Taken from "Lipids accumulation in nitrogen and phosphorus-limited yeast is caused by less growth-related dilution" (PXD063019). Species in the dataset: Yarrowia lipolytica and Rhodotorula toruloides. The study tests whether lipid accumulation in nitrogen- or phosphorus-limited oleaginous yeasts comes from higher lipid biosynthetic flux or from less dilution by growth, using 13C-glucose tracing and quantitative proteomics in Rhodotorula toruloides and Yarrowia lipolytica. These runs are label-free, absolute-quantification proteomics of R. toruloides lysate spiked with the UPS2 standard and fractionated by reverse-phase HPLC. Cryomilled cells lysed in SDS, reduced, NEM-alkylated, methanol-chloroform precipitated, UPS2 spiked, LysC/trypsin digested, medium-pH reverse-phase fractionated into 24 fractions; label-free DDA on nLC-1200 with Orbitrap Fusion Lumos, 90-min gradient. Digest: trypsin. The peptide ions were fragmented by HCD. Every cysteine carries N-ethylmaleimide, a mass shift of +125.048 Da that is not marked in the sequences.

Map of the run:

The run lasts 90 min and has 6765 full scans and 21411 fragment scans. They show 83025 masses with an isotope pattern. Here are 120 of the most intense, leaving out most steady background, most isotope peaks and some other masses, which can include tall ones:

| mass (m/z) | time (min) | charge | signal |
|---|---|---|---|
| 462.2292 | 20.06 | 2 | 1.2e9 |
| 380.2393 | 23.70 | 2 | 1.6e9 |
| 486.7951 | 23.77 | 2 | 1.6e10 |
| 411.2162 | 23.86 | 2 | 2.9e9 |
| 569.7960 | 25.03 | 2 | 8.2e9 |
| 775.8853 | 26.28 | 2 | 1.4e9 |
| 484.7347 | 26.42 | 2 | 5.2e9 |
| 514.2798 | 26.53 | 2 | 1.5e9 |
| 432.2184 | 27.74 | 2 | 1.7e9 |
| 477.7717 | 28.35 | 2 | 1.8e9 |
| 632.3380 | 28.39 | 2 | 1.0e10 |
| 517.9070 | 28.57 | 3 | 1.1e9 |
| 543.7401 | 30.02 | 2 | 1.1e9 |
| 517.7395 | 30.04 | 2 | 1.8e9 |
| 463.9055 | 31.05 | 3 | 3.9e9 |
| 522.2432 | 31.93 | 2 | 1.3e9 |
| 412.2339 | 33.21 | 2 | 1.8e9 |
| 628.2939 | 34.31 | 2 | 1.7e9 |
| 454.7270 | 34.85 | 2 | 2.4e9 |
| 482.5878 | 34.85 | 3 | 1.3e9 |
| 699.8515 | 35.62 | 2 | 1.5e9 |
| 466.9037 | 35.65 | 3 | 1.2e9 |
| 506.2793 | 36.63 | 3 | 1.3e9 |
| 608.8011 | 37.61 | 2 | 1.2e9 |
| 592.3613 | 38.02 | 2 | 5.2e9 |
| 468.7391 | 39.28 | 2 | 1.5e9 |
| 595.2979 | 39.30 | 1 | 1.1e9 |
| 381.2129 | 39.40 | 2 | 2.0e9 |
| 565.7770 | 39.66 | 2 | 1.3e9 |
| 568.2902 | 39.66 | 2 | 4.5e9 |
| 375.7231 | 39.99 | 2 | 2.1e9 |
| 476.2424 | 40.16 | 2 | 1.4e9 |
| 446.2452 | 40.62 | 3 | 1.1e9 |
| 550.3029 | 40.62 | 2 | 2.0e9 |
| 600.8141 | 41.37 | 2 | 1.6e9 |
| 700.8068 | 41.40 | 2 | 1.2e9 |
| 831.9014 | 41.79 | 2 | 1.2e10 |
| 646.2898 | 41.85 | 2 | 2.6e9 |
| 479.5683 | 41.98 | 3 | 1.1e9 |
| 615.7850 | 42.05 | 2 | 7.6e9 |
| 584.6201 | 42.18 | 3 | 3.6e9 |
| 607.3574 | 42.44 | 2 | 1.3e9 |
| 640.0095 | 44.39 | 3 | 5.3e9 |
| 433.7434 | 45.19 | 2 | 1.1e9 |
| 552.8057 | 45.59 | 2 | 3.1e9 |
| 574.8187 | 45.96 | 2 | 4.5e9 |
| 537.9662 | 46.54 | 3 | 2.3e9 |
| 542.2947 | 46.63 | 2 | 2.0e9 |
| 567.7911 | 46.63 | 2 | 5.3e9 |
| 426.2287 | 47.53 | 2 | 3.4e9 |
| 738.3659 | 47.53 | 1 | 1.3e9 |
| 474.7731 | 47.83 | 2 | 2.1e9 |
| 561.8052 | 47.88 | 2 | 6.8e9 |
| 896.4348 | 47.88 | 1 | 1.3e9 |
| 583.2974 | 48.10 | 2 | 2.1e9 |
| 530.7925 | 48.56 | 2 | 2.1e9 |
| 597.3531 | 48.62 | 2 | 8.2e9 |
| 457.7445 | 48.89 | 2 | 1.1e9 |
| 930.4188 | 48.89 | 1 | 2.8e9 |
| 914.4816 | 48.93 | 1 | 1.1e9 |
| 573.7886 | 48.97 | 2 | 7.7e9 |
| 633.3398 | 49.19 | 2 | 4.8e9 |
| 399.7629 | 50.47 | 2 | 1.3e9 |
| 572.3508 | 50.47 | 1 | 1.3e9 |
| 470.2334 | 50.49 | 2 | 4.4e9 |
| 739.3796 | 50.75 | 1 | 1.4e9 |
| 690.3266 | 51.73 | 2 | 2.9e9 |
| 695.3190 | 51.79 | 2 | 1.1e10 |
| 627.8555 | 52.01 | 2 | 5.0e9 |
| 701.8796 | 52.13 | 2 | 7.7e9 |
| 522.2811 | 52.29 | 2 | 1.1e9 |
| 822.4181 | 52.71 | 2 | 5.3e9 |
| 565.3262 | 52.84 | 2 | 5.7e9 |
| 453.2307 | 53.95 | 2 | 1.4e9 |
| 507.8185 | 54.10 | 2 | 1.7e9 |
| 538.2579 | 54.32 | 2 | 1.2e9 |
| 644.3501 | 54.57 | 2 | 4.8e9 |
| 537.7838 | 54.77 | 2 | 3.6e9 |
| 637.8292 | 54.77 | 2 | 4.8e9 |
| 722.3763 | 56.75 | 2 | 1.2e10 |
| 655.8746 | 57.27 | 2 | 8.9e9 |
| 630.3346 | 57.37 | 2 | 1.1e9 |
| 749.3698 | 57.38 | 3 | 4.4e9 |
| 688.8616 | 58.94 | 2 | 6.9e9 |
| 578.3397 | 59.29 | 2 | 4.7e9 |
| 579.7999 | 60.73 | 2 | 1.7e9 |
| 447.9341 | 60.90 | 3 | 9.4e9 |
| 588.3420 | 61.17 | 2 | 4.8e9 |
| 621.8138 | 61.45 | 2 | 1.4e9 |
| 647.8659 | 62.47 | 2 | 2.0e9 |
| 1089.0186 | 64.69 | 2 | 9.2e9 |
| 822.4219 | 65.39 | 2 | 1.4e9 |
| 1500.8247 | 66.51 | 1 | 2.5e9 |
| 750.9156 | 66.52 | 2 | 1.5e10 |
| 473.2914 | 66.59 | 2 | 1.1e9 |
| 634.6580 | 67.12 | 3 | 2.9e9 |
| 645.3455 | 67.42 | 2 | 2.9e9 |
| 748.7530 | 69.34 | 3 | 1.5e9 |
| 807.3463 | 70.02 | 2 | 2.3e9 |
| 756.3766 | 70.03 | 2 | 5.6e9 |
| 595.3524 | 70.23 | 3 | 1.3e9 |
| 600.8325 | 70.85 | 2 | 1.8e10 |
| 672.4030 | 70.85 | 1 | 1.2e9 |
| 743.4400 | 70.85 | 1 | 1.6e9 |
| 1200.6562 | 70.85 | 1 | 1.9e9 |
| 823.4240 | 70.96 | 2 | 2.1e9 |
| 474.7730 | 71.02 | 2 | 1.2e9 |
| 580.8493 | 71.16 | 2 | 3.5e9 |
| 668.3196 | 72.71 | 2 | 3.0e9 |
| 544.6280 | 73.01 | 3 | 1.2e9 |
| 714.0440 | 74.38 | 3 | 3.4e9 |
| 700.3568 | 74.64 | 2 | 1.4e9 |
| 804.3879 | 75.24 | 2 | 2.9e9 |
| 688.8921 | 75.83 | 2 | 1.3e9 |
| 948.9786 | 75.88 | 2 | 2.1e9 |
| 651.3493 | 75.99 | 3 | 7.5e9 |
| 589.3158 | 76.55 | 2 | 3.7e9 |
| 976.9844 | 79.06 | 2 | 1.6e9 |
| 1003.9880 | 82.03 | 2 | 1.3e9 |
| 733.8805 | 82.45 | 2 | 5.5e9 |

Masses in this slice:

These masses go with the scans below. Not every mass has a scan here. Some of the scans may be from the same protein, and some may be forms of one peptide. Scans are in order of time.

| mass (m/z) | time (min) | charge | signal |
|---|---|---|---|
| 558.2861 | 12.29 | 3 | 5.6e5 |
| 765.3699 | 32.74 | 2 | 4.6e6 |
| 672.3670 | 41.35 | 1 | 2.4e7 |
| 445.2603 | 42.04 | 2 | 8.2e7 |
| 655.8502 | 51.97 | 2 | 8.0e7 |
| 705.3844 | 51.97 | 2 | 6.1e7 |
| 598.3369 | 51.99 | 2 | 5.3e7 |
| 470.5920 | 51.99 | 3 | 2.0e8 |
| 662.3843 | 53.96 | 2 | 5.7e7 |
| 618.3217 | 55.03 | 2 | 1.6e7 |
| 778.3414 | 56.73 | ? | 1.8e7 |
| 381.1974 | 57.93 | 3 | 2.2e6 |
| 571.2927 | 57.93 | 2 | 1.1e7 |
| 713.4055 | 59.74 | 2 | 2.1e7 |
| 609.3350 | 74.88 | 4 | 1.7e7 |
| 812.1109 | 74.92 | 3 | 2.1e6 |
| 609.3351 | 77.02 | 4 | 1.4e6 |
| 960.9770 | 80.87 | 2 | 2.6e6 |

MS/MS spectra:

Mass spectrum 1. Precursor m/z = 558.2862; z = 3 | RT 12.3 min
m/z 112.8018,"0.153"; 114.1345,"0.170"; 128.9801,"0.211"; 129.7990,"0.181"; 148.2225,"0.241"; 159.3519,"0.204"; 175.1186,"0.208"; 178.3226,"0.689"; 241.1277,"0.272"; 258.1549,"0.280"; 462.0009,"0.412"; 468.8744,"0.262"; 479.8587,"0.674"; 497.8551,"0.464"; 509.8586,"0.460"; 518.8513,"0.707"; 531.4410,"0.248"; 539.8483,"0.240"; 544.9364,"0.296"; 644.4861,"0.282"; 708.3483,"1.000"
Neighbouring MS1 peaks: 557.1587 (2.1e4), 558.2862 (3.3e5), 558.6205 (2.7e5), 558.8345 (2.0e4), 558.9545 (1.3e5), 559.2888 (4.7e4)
Peaks accounted for: no assignments
Peptide: unknown

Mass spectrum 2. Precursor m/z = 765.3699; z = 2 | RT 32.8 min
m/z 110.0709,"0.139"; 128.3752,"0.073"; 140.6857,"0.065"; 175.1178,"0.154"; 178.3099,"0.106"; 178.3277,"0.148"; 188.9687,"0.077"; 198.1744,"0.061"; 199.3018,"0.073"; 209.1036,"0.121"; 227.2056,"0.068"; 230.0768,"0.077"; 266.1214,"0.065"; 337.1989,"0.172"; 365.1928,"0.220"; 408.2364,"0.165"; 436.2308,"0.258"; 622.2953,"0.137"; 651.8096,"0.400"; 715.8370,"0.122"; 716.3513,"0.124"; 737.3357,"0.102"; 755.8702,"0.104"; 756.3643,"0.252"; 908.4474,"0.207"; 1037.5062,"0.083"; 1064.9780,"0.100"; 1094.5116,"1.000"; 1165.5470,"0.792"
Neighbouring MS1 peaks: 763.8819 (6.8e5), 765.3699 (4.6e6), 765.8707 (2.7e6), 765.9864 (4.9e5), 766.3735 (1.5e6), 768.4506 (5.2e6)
Peaks accounted for: no assignments
Peptide: none found

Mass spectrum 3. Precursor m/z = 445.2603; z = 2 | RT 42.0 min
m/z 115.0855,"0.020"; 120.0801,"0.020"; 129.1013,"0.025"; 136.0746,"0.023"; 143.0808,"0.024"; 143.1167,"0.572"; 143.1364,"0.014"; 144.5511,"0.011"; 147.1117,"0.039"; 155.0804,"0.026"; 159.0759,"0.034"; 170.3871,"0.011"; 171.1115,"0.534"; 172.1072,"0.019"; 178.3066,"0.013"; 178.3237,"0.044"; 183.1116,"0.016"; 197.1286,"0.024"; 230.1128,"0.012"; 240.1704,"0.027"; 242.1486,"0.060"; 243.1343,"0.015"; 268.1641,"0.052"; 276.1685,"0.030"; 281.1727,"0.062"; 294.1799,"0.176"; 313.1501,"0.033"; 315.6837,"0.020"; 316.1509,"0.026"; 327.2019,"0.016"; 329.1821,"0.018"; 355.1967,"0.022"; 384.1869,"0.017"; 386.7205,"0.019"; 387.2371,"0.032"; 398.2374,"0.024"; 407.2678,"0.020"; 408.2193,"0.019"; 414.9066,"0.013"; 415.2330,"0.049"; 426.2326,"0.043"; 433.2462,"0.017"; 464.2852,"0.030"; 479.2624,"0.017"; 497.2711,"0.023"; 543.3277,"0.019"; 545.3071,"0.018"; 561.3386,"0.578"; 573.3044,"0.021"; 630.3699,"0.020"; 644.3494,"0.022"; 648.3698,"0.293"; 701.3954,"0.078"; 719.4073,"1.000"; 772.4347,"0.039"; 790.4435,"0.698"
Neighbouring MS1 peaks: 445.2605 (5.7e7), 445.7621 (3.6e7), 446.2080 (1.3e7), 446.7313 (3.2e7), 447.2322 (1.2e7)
Peaks accounted for:
y1+: 147.1117
y2+: 294.1799
y3+: 407.2678
y4+: 464.2852
y5+: 561.3386
y5++: 281.1727
y6+: 648.3698
y7+: 719.4073
y8+: 790.4435
b2+: 171.1115
b3+: 242.1486
b4+: 329.1821
b5+: 426.2326
y1-H2O+: 129.1013
y2-H2O+: 276.1685
y6-H2O++: 315.6837
y7-H2O+: 701.3954
y8-H2O+: 772.4347
y8-H2O++: 386.7205
b5-H2O+: 408.2193
a2+: 143.1167
a5+: 398.2374
AA-CO internal: 115.0855
AA internal: 143.0808
PG internal: 155.0804
AS internal: 159.0759
AAS internal: 230.1128
PGI internal: 268.1641
ASPG internal: 313.1501
SPGI internal: 355.1967
PGIF internal: 415.2330
Imm-F: 120.0801
Peptide: VAASPGIFK
Estimated confidence: 99%
Source protein: BY PROTMAP: gi|472588286|gb|EMS25758.1| nucleoporin Pom152 [Rhodosporidium toruloides NP11] gi|647396073|emb|CDR38095.1| RHTO0S03e03422g1_1 [Rhodosporidium toruloides] (FGENESH: predicted gene_8.175, A0A0K3CFG7)

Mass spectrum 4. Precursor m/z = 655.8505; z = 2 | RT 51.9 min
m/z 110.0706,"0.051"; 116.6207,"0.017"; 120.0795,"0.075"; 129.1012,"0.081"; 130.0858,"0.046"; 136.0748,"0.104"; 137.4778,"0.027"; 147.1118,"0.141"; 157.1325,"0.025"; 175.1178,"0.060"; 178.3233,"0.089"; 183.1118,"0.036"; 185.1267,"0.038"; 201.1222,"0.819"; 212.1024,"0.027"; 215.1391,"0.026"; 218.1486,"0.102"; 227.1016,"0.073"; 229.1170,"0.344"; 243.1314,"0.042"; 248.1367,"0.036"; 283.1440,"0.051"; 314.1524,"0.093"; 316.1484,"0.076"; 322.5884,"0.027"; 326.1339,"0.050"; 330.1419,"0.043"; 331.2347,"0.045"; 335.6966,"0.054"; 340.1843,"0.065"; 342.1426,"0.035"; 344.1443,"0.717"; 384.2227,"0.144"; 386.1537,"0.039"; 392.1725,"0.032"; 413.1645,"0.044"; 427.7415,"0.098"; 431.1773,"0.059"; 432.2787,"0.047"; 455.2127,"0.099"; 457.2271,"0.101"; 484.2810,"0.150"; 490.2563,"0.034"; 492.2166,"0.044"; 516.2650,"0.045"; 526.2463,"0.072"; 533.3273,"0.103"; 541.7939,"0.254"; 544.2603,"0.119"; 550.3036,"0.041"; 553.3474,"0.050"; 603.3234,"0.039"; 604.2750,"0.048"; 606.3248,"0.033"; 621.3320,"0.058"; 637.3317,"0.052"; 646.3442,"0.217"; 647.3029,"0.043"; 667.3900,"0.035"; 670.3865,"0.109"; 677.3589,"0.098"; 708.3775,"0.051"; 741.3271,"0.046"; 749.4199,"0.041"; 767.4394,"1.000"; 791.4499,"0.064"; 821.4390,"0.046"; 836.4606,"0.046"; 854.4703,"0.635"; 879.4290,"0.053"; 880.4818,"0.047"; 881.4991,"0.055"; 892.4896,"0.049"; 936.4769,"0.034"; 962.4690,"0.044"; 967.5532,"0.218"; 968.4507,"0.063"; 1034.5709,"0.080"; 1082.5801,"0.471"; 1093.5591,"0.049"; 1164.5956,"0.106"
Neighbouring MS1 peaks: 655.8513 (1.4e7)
Peaks accounted for:
y1+: 147.1118
y2+: 218.1486
y3+: 331.2347
y4+: 432.2787
y5+: 533.3273
y6+: 670.3865
y6++: 335.6966
y7+: 767.4394
y7++: 384.2227
y8+: 854.4703
y8++: 427.7415
y9+: 967.5532
y9++: 484.2810
y10+: 1082.5801
y10++: 541.7939
b2+: 229.1170
b3+: 344.1443
b4+: 457.2271
b5+: 544.2603
b10+: 1093.5591
b11+: 1164.5956
y1-H2O+: 129.1012
y1-NH3+: 130.0858
y8-H2O+: 836.4606
b3-H2O+: 326.1339
b5-H2O+: 526.2463
a2+: 201.1222
a3+: 316.1484
a5+: 516.2650
LA-CO internal: 157.1325
LA internal: 185.1267
TL internal: 215.1391
PHTTLA internal: 621.3320
Imm-H: 110.0706
Peptide: DLDLSPHTTLAK
Estimated confidence: 99%
Source protein: BY PROTMAP: gi|472586126|gb|EMS23654.1| Legume-like lectin [Rhodosporidium toruloides NP11] gi|647397790|emb|CDR41054.1| RHTO0S05e11254g1_1 [Rhodosporidium toruloides] (FGENESH: predicted gene_12.327, A0A0K3CSZ4)

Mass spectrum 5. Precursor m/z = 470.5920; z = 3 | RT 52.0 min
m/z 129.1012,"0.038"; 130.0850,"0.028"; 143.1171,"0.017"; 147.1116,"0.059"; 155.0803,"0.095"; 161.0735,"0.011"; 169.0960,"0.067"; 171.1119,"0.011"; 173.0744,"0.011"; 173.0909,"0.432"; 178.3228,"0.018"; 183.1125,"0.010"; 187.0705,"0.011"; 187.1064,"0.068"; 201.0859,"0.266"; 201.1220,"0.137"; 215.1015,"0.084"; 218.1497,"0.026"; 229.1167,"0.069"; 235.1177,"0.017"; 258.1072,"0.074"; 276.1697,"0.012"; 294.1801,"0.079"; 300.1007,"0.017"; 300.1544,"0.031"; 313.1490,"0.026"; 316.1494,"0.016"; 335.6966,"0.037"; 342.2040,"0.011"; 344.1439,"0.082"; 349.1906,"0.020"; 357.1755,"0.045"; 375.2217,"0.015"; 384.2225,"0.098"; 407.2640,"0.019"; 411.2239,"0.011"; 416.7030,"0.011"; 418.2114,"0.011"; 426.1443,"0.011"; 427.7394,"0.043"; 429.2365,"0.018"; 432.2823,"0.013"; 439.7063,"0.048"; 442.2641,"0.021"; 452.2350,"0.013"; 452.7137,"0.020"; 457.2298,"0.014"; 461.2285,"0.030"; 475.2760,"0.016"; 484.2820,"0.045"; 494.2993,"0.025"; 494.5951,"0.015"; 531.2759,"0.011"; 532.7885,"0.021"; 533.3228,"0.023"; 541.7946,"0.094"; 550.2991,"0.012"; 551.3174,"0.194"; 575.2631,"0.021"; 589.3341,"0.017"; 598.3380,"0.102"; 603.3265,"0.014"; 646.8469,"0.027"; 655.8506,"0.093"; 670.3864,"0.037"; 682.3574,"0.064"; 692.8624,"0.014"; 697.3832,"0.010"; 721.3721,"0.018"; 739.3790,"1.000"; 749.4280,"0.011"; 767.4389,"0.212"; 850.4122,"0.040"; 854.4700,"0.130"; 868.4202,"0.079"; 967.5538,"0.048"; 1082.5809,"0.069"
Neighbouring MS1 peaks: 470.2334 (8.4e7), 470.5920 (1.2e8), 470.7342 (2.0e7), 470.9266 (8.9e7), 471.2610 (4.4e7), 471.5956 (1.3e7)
Compared with scan 4, this peptide measures about 99.07 Da heavier. The two peak together, so the shorter may have broken off the longer in the ion source. Recurring here: that scan's y7+, y7++, y8+, y8++, y9+, y9++, y10+ and y10++.
Peaks accounted for:
y1+: 147.1116
y2+: 218.1497
y4+: 432.2823
y5+: 533.3228
y6+: 670.3864
y6++: 335.6966
y7+: 767.4389
y7++: 384.2225
y8+: 854.4700
y8++: 427.7394
y9+: 967.5538
y9++: 484.2820
y10+: 1082.5809
y10++: 541.7946
y11++: 598.3380
y12++: 655.8506
b2+: 215.1015
y1-H2O+: 129.1012
y1-NH3+: 130.0850
y2-NH3+: 201.1220
y7-H2O+: 749.4280
y7-H2O++: 375.2217
y9-H2O++: 475.2760
y10-H2O++: 532.7885
y11-H2O++: 589.3341
y12-H2O++: 646.8469
a2+: 187.1064
DLS internal: 316.1494
LDL internal: 342.2040
DLD internal: 344.1439
LDLS internal: 429.2365
DLDL internal: 457.2298
PHTTL internal: 550.2991
Peptide: VDLDLSPHTTLAK
Estimated confidence: 99%
Source protein: BY PROTMAP: gi|472586126|gb|EMS23654.1| Legume-like lectin [Rhodosporidium toruloides NP11] gi|647397790|emb|CDR41054.1| RHTO0S05e11254g1_1 [Rhodosporidium toruloides] (FGENESH: predicted gene_12.327, A0A0K3CSZ4)
Likely co-fragmented peptide: AEGMGSLFK [z=2] - b2+ 201.0859, b3+ 258.1072, y2+ 294.1801, y3+ 407.2640, y4+ 494.2993, y5+ 551.3174, y6+ 682.3574, y7+ 739.3790, y8+ 868.4202

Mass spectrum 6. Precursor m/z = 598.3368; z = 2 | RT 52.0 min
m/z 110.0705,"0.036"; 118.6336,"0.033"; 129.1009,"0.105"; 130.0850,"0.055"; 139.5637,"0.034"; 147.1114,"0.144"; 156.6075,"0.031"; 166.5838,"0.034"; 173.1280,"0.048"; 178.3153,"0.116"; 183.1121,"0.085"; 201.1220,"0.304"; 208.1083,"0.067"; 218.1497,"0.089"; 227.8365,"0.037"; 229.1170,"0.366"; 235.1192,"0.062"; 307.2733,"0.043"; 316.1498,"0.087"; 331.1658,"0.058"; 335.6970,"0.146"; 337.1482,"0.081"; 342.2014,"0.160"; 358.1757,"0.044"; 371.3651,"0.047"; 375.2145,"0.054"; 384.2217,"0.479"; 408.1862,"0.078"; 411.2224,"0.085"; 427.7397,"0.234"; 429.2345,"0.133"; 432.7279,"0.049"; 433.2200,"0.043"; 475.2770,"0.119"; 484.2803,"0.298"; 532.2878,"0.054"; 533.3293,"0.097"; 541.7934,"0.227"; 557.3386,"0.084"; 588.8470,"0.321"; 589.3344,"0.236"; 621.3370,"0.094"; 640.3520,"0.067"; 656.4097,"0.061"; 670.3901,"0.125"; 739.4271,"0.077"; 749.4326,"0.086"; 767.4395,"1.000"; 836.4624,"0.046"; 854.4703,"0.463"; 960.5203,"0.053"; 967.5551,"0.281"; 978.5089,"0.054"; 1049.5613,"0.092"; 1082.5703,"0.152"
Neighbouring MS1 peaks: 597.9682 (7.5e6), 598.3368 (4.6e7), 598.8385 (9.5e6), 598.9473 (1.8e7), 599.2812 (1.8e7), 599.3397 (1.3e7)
Against scan 4, this peptide measures about 115.03 Da lighter. The two peak together, so the shorter may have broken off the longer in the ion source. The peaks in common include that scan's y7+, y7++, y8+, y8++, y9+, y9++, y10+ and y10++. Shifted by that mass: scan 4's b3+ to 229.1170 (b2+ here), b4+ to 342.2014 (b3+ here), b5+ to 429.2345 (b4+ here), b11+ to 1049.5613 (b10+ here).
Peaks accounted for:
y1+: 147.1114
y2+: 218.1497
y5+: 533.3293
y6+: 670.3901
y6++: 335.6970
y7+: 767.4395
y7++: 384.2217
y8+: 854.4703
y8++: 427.7397
y9+: 967.5551
y9++: 484.2803
y10+: 1082.5703
y10++: 541.7934
b2+: 229.1170
b3+: 342.2014
b4+: 429.2345
b8++: 433.2200
b10+: 1049.5613
y1-H2O+: 129.1009
y1-NH3+: 130.0850
y7-H2O+: 749.4326
y7-H2O++: 375.2145
y8-H2O+: 836.4624
y9-H2O++: 475.2770
b4-H2O+: 411.2224
b9-H2O+: 960.5203
a2+: 201.1220
prec-H2O++: 589.3344
PH internal: 235.1192
DLS internal: 316.1498
PHTTLA internal: 621.3370
Imm-H: 110.0705
Peptide: LDLSPHTTLAK
Estimated confidence: 99%
Source protein: BY PROTMAP: gi|472586126|gb|EMS23654.1| Legume-like lectin [Rhodosporidium toruloides NP11] gi|647397790|emb|CDR41054.1| RHTO0S05e11254g1_1 [Rhodosporidium toruloides] (FGENESH: predicted gene_12.327, A0A0K3CSZ4)

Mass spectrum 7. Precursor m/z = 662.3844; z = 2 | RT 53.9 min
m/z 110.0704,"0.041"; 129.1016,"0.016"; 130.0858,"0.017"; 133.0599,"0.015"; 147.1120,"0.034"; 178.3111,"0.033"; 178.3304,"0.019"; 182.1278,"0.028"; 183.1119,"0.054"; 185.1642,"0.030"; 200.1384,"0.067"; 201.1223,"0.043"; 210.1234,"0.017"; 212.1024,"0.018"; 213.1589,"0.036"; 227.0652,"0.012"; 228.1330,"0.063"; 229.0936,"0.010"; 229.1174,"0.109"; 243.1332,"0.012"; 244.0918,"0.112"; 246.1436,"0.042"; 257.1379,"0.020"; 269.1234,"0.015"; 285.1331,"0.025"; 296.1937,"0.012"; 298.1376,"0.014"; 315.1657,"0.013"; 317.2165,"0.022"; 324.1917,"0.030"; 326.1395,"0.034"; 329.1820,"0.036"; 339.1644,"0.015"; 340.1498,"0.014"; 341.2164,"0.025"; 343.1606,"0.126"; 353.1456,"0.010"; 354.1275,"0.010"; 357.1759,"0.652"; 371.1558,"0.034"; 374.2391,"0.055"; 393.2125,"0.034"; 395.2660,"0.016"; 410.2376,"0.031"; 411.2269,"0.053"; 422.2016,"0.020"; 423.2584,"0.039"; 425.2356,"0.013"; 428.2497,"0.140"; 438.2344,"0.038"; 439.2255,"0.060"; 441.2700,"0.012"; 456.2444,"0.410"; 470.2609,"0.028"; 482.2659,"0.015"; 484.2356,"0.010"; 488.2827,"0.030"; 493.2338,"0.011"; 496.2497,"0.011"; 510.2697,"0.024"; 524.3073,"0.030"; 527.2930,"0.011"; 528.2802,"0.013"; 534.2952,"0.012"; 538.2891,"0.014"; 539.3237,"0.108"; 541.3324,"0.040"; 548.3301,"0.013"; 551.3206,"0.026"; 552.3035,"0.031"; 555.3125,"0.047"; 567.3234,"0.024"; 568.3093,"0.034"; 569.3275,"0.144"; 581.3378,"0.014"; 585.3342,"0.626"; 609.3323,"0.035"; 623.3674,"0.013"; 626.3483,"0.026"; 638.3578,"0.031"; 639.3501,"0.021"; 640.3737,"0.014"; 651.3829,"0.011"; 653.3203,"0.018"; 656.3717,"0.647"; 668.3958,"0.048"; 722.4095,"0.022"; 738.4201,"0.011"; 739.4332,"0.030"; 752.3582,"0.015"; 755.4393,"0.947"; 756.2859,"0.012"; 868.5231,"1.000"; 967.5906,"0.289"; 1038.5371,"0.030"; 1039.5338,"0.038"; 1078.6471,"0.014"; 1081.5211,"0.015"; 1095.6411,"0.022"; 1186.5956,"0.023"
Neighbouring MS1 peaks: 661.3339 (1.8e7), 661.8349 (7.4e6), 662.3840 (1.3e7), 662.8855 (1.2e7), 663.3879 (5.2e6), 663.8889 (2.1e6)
Peaks accounted for:
y1+: 147.1120
y3+: 317.2165
y4+: 374.2391
y5+: 488.2827
y6+: 585.3342
y7+: 656.3717
y8+: 755.4393
y9+: 868.5231
y10+: 967.5906
y11+: 1095.6411
y11++: 548.3301
b2+: 229.1174
b3+: 357.1759
b4+: 456.2444
b5+: 569.3275
b6+: 668.3958
b7+: 739.4332
y1-H2O+: 129.1016
y1-NH3+: 130.0858
y6-NH3+: 568.3093
y7-NH3+: 639.3501
y8-NH3+: 738.4201
b3-H2O+: 339.1644
b3-NH3+: 340.1498
b4-H2O+: 438.2344
b5-H2O+: 551.3206
b5-NH3+: 552.3035
b7-NH3+: 722.4095
a2+: 201.1223
a3+: 329.1820
a4+: 428.2497
a5+: 541.3324
VI-CO internal: 185.1642
QV-CO internal: 200.1384
PN internal: 212.1024
VI internal: 213.1589
QV internal: 228.1330
NGG internal: 229.0936
DQ internal: 244.0918
PNG internal: 269.1234
QVI internal: 341.2164
DQV internal: 343.1606
PNGGL internal: 439.2255
Peptide: LDQVIVAPNGGLK
Estimated confidence: 99%
Source protein: Cortical protein marker for cell polarity-domain containing protein (FGENESH: predicted gene_3.445, A0A0K3CB65)

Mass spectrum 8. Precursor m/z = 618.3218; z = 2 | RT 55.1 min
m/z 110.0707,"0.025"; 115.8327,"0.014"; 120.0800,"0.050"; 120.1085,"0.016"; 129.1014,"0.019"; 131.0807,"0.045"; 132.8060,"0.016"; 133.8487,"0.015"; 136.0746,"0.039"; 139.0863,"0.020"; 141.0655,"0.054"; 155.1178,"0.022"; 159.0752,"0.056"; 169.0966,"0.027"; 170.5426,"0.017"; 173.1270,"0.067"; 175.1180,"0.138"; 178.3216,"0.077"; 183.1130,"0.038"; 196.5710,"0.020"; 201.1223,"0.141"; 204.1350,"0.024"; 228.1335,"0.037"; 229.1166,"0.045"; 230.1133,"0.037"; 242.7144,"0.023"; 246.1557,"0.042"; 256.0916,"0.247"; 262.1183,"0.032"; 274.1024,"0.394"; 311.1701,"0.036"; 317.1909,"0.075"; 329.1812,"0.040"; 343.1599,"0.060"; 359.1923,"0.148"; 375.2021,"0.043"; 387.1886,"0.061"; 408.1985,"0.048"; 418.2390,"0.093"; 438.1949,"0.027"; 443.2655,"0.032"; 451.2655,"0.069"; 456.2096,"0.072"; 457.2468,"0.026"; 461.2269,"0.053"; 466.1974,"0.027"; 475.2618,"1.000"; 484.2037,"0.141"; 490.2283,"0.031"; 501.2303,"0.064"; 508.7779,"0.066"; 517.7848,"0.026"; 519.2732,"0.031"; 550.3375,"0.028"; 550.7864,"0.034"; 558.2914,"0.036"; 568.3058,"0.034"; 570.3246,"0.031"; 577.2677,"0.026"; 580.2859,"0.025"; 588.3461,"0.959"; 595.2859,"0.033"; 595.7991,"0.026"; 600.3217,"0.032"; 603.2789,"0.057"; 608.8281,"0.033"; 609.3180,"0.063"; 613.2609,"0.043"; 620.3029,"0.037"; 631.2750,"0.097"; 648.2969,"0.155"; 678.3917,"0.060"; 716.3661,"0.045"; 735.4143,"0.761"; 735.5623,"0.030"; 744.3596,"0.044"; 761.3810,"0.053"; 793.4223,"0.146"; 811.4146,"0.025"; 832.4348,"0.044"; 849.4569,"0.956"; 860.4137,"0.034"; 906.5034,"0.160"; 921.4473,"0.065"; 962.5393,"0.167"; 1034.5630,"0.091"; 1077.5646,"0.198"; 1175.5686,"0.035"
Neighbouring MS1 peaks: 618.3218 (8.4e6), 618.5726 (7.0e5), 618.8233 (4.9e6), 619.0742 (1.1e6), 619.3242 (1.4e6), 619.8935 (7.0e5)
Peaks accounted for:
y1+: 175.1180
y2+: 246.1557
y3+: 317.1909
y4+: 418.2390
y5+: 475.2618
y6+: 588.3461
y7+: 735.4143
y8+: 849.4569
y9+: 962.5393
y10+: 1077.5646
b2+: 159.0752
b3+: 274.1024
b4+: 387.1886
b5+: 501.2303
b6+: 648.2969
b7+: 761.3810
y5-H2O+: 457.2468
y8-NH3+: 832.4348
b2-H2O+: 141.0655
b3-H2O+: 256.0916
b5-NH3+: 484.2037
b6-NH3+: 631.2750
b7-NH3+: 744.3596
a2+: 131.0807
a4+: 359.1923
a6+: 620.3029
prec-H2O++: 609.3180
DL-CO internal: 201.1223
LN internal: 228.1335
DL internal: 229.1166
GTA internal: 230.1133
NF internal: 262.1183
DLN internal: 343.1599
LNF internal: 375.2021
DLNF internal: 490.2283
Imm-F: 120.0800
Peptide: ASDLNFIGTAAR
Estimated confidence: 99%
Source protein: RHTO0S02e05754g1_1 (FGENESH: predicted gene_8.310, A0A061AHU5)

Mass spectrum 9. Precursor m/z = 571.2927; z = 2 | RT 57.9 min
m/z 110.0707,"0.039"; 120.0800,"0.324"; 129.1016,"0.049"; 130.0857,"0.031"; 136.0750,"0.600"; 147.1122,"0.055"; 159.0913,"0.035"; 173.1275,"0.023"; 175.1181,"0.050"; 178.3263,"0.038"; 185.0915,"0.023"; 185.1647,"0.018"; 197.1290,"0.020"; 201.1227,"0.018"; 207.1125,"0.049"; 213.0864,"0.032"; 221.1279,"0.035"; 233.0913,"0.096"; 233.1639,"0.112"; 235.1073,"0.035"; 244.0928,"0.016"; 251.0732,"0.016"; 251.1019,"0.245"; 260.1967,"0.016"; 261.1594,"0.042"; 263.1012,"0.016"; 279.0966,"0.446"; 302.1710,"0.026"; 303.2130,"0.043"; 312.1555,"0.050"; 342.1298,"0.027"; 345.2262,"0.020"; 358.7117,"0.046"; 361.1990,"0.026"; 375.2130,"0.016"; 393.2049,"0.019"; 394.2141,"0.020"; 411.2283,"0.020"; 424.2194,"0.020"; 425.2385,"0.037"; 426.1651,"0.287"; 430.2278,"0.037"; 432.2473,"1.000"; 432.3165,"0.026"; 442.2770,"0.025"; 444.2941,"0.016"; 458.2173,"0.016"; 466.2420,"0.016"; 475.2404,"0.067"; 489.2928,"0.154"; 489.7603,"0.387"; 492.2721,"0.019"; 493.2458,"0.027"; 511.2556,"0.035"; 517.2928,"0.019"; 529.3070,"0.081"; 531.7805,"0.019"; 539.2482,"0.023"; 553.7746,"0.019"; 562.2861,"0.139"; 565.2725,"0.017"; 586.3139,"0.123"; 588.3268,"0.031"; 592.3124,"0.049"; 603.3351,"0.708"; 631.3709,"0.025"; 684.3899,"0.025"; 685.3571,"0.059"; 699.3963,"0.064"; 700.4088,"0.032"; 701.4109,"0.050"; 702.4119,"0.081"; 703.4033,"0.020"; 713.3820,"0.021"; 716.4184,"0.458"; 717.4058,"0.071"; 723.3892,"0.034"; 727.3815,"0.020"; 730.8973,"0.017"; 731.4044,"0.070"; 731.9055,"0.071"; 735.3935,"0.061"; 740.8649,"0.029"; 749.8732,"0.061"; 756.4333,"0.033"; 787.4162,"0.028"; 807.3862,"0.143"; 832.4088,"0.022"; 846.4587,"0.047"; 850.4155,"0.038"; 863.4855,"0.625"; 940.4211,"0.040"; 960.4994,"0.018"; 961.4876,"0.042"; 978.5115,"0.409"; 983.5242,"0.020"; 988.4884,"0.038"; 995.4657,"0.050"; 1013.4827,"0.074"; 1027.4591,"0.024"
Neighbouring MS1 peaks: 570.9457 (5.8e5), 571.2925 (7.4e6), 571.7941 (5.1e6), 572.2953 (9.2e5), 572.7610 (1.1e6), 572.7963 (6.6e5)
Peaks accounted for:
y1+: 147.1122
y2+: 303.2130
y3+: 489.2928
y4+: 603.3351
y4++: 302.1710
y5+: 716.4184
y5++: 358.7117
y6+: 863.4855
y6++: 432.2473
y7+: 978.5115
y7++: 489.7603
b2+: 279.0966
b3+: 426.1651
b4+: 539.2482
b7+: 995.4657
y1-H2O+: 129.1016
y1-NH3+: 130.0857
y4-NH3+: 586.3139
y5-NH3+: 699.3963
y6-NH3+: 846.4587
y7-H2O+: 960.4994
y7-NH3+: 961.4876
a2+: 251.1019
a4+: 511.2556
prec-H2O++: 562.2861
FL-CO internal: 233.1639
DF-CO internal: 235.1073
FL internal: 261.1594
DF internal: 263.1012
Imm-F: 120.0800
Imm-Y: 136.0750
Imm-W: 159.0913
Peptide: YDFLNWRK
Estimated confidence: 99%
Source protein: mannan endo-1,4-beta-mannosidase (FGENESH: predicted gene_14.27, A0A0K3CTR6)

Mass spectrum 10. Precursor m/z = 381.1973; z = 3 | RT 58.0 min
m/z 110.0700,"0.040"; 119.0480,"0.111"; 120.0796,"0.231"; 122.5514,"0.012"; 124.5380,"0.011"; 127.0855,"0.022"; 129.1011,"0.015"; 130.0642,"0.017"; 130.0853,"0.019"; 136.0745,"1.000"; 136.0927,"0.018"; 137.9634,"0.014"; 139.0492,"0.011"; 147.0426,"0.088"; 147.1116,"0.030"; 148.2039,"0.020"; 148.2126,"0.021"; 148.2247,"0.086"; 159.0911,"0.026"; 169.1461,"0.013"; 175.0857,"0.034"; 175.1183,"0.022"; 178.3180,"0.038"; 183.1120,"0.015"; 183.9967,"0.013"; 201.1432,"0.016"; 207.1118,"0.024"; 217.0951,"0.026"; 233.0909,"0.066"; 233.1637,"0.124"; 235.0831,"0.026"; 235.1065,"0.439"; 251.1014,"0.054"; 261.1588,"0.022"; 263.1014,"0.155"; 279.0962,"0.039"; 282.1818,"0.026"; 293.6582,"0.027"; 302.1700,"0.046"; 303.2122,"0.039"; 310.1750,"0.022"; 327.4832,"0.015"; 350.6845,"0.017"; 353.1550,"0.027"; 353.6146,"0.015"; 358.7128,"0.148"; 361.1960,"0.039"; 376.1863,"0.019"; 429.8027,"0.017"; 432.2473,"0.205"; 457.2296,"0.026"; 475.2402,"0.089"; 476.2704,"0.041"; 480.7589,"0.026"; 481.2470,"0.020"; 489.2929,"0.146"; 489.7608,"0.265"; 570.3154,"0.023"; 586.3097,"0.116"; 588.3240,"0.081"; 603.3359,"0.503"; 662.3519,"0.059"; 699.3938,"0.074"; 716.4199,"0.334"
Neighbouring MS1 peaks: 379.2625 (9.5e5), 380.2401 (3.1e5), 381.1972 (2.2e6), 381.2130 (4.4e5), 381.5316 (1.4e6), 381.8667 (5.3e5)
The same neutral mass as scan 9, in a different charge state and at about the same time. Shared peaks include scan 9's y2+, y3+, y4+, y4++, y5+, y5++, y6++ and y7++.
Peaks accounted for:
y1+: 147.1116
y2+: 303.2122
y3+: 489.2929
y4+: 603.3359
y4++: 302.1700
y5+: 716.4199
y5++: 358.7128
y6++: 432.2473
y7++: 489.7608
b2+: 279.0962
y1-H2O+: 129.1011
y1-NH3+: 130.0853
y4-NH3+: 586.3097
y4-NH3++: 293.6582
y5-NH3+: 699.3938
y7-H2O++: 480.7589
y7-NH3++: 481.2470
a2+: 251.1014
FL-CO internal: 233.1637
DF-CO internal: 235.1065
FL internal: 261.1588
DF internal: 263.1014
DFL internal: 376.1863
NWR internal: 457.2296
LNWR internal: 570.3154
Imm-F: 120.0796
Imm-Y: 136.0745
Imm-W: 159.0911
Peptide: YDFLNWRK
Estimated confidence: 99%
Source protein: mannan endo-1,4-beta-mannosidase (FGENESH: predicted gene_14.27, A0A0K3CTR6)

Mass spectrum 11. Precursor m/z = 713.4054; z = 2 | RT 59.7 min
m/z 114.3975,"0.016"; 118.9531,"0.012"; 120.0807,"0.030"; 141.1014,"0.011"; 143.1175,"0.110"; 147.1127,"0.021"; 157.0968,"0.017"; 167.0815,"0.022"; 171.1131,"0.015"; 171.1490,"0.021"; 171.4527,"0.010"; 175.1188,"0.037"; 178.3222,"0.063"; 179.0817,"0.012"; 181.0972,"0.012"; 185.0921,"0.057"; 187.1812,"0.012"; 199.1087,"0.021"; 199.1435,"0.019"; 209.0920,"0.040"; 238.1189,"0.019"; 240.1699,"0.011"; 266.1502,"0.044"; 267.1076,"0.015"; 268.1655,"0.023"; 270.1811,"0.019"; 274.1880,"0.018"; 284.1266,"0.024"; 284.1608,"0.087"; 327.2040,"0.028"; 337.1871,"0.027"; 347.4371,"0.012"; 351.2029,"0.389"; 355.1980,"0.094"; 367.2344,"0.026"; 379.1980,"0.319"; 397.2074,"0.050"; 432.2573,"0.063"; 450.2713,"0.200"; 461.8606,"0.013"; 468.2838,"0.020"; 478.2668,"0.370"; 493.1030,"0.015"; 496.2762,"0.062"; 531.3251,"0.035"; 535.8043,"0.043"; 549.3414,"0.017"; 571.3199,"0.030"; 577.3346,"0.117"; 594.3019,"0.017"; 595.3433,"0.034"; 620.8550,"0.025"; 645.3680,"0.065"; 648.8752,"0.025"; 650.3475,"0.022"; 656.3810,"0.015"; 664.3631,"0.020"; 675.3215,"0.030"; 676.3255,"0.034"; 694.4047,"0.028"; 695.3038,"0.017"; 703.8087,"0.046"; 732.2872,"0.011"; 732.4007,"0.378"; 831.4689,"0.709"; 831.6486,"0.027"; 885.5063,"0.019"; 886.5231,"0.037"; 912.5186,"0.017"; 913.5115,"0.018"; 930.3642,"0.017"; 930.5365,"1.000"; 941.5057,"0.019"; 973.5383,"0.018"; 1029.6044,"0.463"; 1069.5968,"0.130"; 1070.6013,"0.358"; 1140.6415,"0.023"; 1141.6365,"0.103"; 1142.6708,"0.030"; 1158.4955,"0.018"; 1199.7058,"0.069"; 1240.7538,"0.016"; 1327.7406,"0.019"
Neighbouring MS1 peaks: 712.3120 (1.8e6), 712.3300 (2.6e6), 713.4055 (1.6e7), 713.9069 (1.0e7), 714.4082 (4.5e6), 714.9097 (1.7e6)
Peaks accounted for:
y1+: 175.1188
y2+: 274.1880
y4+: 432.2573
y5+: 531.3251
y6+: 645.3680
y7+: 732.4007
y8+: 831.4689
y9+: 930.5365
y10+: 1029.6044
y12+: 1199.7058
b3+: 284.1266
b4+: 397.2074
b5+: 496.2762
b6+: 595.3433
b7+: 694.4047
y9-H2O+: 912.5186
y9-NH3+: 913.5115
b2-H2O+: 209.0920
b4-H2O+: 379.1980
b5-H2O+: 478.2668
b6-H2O+: 577.3346
a2+: 199.1087
a5+: 468.2838
GL-CO internal: 143.1175
VG internal: 157.0968
GL internal: 171.1131
VV-CO internal: 171.1490
VV internal: 199.1435
PGL internal: 268.1655
GLV internal: 270.1811
PGLV internal: 367.2344
Peptide: EPGLVVVSNVGTVR
Estimated confidence: 99%
Source protein: Methyltransferase type 11 (AAT19DRAFT_15273, A0A2T0A711)

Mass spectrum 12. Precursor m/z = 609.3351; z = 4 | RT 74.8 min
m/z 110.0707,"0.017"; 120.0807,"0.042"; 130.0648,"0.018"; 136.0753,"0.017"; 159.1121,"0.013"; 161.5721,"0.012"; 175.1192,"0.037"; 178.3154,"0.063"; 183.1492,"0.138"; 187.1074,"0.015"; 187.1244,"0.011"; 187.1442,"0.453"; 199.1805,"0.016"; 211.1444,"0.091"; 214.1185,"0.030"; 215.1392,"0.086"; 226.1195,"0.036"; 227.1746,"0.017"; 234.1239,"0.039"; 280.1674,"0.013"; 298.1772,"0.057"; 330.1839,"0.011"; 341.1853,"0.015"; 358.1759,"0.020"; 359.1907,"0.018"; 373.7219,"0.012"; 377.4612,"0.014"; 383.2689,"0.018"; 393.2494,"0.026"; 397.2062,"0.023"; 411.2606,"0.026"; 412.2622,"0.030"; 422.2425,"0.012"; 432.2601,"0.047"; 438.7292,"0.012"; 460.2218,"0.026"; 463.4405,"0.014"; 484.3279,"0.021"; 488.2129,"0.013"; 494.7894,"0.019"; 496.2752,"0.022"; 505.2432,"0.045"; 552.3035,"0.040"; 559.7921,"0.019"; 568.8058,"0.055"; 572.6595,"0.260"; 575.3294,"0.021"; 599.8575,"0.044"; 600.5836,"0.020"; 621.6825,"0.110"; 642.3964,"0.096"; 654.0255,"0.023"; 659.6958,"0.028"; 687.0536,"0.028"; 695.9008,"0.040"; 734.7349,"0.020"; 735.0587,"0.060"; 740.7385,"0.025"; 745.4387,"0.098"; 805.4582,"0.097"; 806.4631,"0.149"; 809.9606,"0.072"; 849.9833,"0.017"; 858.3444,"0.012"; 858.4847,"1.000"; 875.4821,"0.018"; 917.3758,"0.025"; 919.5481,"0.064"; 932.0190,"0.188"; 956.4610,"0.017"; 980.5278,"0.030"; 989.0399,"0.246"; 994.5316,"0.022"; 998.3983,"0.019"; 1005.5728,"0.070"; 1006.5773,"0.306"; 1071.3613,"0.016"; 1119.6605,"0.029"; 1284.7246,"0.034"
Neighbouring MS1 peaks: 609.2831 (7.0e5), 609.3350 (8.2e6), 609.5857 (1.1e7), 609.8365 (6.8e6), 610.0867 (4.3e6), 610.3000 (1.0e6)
Peaks accounted for:
y1+: 175.1192
y4+: 432.2601
y12++: 695.9008
y13++: 745.4387
y14++: 809.9606
y15++: 858.4847
y15+++: 572.6595
y16++: 932.0190
y16+++: 621.6825
y17++: 989.0399
y17+++: 659.6958
y20+++: 740.7385
b2+: 215.1392
b4+: 359.1907
y17-NH3++: 980.5278
b4-H2O+: 341.1853
a2+: 187.1442
SV-CO internal: 159.1121
PI-CO internal: 183.1492
SV internal: 187.1074
IL-CO internal: 199.1805
PI internal: 211.1444
VN internal: 214.1185
IL internal: 227.1746
GSVN internal: 358.1759
NFPE internal: 488.2129
Imm-H: 110.0707
Imm-F: 120.0807
Peptide: TIGSVNFPEVNLRPILHDGTVR
Estimated confidence: 90%
Source protein: BY PROTMAP: gi|472588379|gb|EMS25851.1| D-3-phosphoglycerate dehydrogenase [Rhodosporidium toruloides NP11] gi|647396169|emb|CDR38192.1| RHTO0S03e05512g1_1 [Rhodosporidium toruloides] (FGENESH: predicted gene_1.640, A0A0K3C567)

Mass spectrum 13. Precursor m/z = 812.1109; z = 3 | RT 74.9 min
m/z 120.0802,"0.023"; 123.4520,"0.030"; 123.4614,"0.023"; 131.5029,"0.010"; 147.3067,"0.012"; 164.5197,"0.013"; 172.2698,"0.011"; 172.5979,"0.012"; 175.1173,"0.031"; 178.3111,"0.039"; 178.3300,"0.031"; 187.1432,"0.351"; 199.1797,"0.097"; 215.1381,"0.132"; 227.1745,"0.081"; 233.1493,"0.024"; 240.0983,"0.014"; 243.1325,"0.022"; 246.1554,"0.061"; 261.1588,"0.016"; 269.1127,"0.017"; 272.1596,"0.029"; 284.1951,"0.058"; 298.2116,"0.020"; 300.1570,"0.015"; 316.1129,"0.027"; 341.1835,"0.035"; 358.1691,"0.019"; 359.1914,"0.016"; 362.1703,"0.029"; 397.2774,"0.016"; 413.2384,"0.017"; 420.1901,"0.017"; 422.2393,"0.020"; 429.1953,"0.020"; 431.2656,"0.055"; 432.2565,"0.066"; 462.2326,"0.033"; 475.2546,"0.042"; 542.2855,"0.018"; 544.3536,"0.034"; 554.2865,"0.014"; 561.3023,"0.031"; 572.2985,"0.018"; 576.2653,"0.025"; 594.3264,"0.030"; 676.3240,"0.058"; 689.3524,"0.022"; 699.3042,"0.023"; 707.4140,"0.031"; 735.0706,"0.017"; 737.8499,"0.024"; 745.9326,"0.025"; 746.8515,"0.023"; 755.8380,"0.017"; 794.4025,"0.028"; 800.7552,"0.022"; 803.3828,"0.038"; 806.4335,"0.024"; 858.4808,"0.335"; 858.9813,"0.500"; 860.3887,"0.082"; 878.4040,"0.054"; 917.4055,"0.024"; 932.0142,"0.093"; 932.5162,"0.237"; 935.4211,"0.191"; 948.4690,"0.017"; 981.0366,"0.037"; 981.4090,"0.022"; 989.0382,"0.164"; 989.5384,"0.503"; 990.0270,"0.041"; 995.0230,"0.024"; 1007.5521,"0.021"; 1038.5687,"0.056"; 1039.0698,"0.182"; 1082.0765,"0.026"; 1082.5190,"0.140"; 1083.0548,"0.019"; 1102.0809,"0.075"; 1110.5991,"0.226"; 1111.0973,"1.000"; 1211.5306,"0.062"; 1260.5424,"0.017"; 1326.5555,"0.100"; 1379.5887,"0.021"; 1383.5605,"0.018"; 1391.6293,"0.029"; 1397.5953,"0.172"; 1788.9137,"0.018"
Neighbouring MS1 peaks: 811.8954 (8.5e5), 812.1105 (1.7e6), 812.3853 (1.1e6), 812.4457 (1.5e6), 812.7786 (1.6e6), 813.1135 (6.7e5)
The same neutral mass as scan 12, at another charge and at about the same time. Recurring here: that scan's b2+, b4+, y1+, y4+, y15++, y16++ and y17++.
Peaks accounted for:
y1+: 175.1173
y4+: 432.2565
y9+: 1007.5521
y15++: 858.4808
y16++: 932.0142
y17++: 989.0382
y18++: 1038.5687
y19++: 1082.0765
y20++: 1110.5991
b2+: 215.1381
b3+: 272.1596
b4+: 359.1914
b6+: 572.2985
y9-H2O+: 989.5384
y20-NH3++: 1102.0809
b4-H2O+: 341.1835
b6-H2O+: 554.2865
a2+: 187.1432
prec-NH3+++: 806.4335
GSVN internal: 358.1691
Imm-F: 120.0802
y15++ 13C: 858.9813
Peptide: TIGSVNFPEVNLRPILHDGTVR
Estimated confidence: 90%
Source protein: BY PROTMAP: gi|472588379|gb|EMS25851.1| D-3-phosphoglycerate dehydrogenase [Rhodosporidium toruloides NP11] gi|647396169|emb|CDR38192.1| RHTO0S03e05512g1_1 [Rhodosporidium toruloides] (FGENESH: predicted gene_1.640, A0A0K3C567)

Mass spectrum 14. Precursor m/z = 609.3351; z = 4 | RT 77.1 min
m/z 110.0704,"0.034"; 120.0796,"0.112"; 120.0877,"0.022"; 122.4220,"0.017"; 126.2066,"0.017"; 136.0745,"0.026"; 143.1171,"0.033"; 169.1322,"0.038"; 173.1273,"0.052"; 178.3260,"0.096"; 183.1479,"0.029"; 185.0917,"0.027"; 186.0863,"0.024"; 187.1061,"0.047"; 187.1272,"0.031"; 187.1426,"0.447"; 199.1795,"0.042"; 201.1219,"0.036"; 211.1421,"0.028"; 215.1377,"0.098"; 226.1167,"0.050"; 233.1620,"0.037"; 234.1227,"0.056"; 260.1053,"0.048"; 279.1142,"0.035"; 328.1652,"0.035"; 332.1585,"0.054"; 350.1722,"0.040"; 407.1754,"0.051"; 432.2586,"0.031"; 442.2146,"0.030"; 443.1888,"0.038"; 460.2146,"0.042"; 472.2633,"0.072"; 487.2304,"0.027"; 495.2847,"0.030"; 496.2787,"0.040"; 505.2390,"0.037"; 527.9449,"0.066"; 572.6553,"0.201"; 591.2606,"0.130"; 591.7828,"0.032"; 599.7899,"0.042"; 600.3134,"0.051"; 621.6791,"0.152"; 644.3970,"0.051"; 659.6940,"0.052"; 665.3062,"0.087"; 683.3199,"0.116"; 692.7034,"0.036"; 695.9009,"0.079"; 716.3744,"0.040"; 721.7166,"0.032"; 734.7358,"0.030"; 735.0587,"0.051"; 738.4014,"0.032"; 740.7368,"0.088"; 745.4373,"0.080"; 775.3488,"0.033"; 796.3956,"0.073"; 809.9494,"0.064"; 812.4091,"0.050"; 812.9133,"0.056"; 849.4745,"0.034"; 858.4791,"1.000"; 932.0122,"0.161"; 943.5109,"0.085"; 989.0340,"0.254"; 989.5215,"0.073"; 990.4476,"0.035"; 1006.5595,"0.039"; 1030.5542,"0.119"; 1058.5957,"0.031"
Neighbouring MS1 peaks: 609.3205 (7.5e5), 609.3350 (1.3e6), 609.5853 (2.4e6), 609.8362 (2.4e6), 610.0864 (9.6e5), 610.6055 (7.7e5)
The same precursor as scan 12, but 2 min later. Shared peaks include that scan's y14++, y15++, y15+++, y16++, y16+++, y17++, y17+++ and y20+++.
Peaks accounted for:
y4+: 432.2586
y12++: 695.9009
y13++: 745.4373
y14++: 809.9494
y15++: 858.4791
y15+++: 572.6553
y16++: 932.0122
y16+++: 621.6791
y17++: 989.0340
y17+++: 659.6940
y18+++: 692.7034
y19+++: 721.7166
y20+++: 740.7368
b2+: 215.1377
b19++: 1030.5542
y9-H2O++: 495.2847
y15-H2O++: 849.4745
a2+: 187.1426
TV-CO internal: 173.1273
PI-CO internal: 183.1479
SV internal: 187.1061
TV internal: 201.1219
PI internal: 211.1421
Imm-H: 110.0704
Imm-F: 120.0796
Peptide: TIGSVNFPEVNLRPILHDGTVR
Estimated confidence: 99%
Source protein: BY PROTMAP: gi|472588379|gb|EMS25851.1| D-3-phosphoglycerate dehydrogenase [Rhodosporidium toruloides NP11] gi|647396169|emb|CDR38192.1| RHTO0S03e05512g1_1 [Rhodosporidium toruloides] (FGENESH: predicted gene_1.640, A0A0K3C567)

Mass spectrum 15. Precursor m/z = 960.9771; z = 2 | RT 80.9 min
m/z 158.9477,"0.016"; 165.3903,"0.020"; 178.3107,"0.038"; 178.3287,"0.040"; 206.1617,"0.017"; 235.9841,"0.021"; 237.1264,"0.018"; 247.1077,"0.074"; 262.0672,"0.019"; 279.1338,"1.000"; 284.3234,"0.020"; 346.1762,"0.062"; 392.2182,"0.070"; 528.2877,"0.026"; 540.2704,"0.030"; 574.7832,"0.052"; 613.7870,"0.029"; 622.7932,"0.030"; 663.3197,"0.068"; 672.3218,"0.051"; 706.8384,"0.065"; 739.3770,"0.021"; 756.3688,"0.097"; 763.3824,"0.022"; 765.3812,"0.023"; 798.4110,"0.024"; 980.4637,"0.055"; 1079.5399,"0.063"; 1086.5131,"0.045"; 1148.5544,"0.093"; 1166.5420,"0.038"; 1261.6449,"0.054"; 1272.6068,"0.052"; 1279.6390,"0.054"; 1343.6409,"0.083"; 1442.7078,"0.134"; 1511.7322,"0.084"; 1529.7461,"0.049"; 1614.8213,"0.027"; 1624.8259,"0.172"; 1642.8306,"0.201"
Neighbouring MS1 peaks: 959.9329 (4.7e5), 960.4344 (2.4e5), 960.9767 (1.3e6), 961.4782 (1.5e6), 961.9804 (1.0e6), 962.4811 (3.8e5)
Peaks accounted for:
y2+: 279.1338
y3+: 392.2182
b7+: 798.4110
b10+: 1086.5131
b11+: 1272.6068
b12+: 1343.6409
b12++: 672.3218
b13+: 1442.7078
b14+: 1529.7461
b14++: 765.3812
b15+: 1642.8306
b2-H2O+: 247.1077
b3-H2O+: 346.1762
b12-H2O++: 663.3197
b14-H2O+: 1511.7322
b14-H2O++: 756.3688
b15-H2O+: 1624.8259
a2+: 237.1264
a15+: 1614.8213
Peptide: YTVPSIHSNSWAVSLPY
Estimated confidence: 90%
Source protein: BY PROTMAP: gi|472588286|gb|EMS25758.1| nucleoporin Pom152 [Rhodosporidium toruloides NP11] gi|647396073|emb|CDR38095.1| RHTO0S03e03422g1_1 [Rhodosporidium toruloides] (FGENESH: predicted gene_8.175, A0A0K3CFG7)

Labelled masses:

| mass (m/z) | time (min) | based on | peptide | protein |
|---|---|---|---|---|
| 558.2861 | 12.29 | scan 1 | no label | - |
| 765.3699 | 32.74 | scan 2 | no label | - |
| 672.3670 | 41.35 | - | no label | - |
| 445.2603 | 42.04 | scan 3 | VAASPGIFK | BY PROTMAP: gi|472588286|gb|EMS25758.1| nucleoporin Pom152 [Rhodosporidium toruloides NP11] gi|647396073|emb|CDR38095.1| RHTO0S03e03422g1_1 [Rhodosporidium toruloides] (A0A0K3CFG7) |
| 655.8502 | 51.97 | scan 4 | DLDLSPHTTLAK | BY PROTMAP: gi|472586126|gb|EMS23654.1| Legume-like lectin [Rhodosporidium toruloides NP11] gi|647397790|emb|CDR41054.1| RHTO0S05e11254g1_1 [Rhodosporidium toruloides] (A0A0K3CSZ4) |
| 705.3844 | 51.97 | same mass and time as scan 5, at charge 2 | VDLDLSPHTTLAK | BY PROTMAP: gi|472586126|gb|EMS23654.1| Legume-like lectin [Rhodosporidium toruloides NP11] gi|647397790|emb|CDR41054.1| RHTO0S05e11254g1_1 [Rhodosporidium toruloides] (A0A0K3CSZ4) |
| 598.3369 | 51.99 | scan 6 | LDLSPHTTLAK | BY PROTMAP: gi|472586126|gb|EMS23654.1| Legume-like lectin [Rhodosporidium toruloides NP11] gi|647397790|emb|CDR41054.1| RHTO0S05e11254g1_1 [Rhodosporidium toruloides] (A0A0K3CSZ4) |
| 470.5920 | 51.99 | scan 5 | VDLDLSPHTTLAK | BY PROTMAP: gi|472586126|gb|EMS23654.1| Legume-like lectin [Rhodosporidium toruloides NP11] gi|647397790|emb|CDR41054.1| RHTO0S05e11254g1_1 [Rhodosporidium toruloides] (A0A0K3CSZ4) |
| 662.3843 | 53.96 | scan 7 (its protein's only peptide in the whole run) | LDQVIVAPNGGLK | Cortical protein marker for cell polarity-domain containing protein (A0A0K3CB65) (rests on one peptide) |
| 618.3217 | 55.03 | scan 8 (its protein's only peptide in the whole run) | ASDLNFIGTAAR | RHTO0S02e05754g1_1 (A0A061AHU5) (rests on one peptide) |
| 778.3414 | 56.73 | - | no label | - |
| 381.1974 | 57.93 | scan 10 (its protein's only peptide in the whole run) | YDFLNWRK | mannan endo-1,4-beta-mannosidase (A0A0K3CTR6) (rests on one peptide) |
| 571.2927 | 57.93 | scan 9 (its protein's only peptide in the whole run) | YDFLNWRK | mannan endo-1,4-beta-mannosidase (A0A0K3CTR6) (rests on one peptide) |
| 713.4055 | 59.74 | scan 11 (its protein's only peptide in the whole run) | EPGLVVVSNVGTVR | Methyltransferase type 11 (A0A2T0A711) (rests on one peptide) |
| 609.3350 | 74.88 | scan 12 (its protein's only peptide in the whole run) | TIGSVNFPEVNLRPILHDGTVR | BY PROTMAP: gi|472588379|gb|EMS25851.1| D-3-phosphoglycerate dehydrogenase [Rhodosporidium toruloides NP11] gi|647396169|emb|CDR38192.1| RHTO0S03e05512g1_1 [Rhodosporidium toruloides] (A0A0K3C567) (rests on one peptide) |
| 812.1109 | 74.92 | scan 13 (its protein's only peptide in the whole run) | TIGSVNFPEVNLRPILHDGTVR | BY PROTMAP: gi|472588379|gb|EMS25851.1| D-3-phosphoglycerate dehydrogenase [Rhodosporidium toruloides NP11] gi|647396169|emb|CDR38192.1| RHTO0S03e05512g1_1 [Rhodosporidium toruloides] (A0A0K3C567) (rests on one peptide) |
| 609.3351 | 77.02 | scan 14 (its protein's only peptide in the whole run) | TIGSVNFPEVNLRPILHDGTVR | BY PROTMAP: gi|472588379|gb|EMS25851.1| D-3-phosphoglycerate dehydrogenase [Rhodosporidium toruloides NP11] gi|647396169|emb|CDR38192.1| RHTO0S03e05512g1_1 [Rhodosporidium toruloides] (A0A0K3C567) (rests on one peptide) |
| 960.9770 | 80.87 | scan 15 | YTVPSIHSNSWAVSLPY | BY PROTMAP: gi|472588286|gb|EMS25758.1| nucleoporin Pom152 [Rhodosporidium toruloides NP11] gi|647396073|emb|CDR38095.1| RHTO0S03e03422g1_1 [Rhodosporidium toruloides] (A0A0K3CFG7) |

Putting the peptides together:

- Scans 3 and 15: 2 peptides of BY PROTMAP: gi|472588286|gb|EMS25758.1| nucleoporin Pom152 [Rhodosporidium toruloides NP11] gi|647396073|emb|CDR38095.1| RHTO0S03e03422g1_1 [Rhodosporidium toruloides] (FGENESH: predicted gene_8.175, A0A0K3CFG7). These scans cover residues 1087-1103 and 1200-1208 of its 1331 residues.
- Scans 4, 5 and 6: 3 peptides of BY PROTMAP: gi|472586126|gb|EMS23654.1| Legume-like lectin [Rhodosporidium toruloides NP11] gi|647397790|emb|CDR41054.1| RHTO0S05e11254g1_1 [Rhodosporidium toruloides] (FGENESH: predicted gene_12.327, A0A0K3CSZ4). These scans cover residues 278-290 of its 556 residues.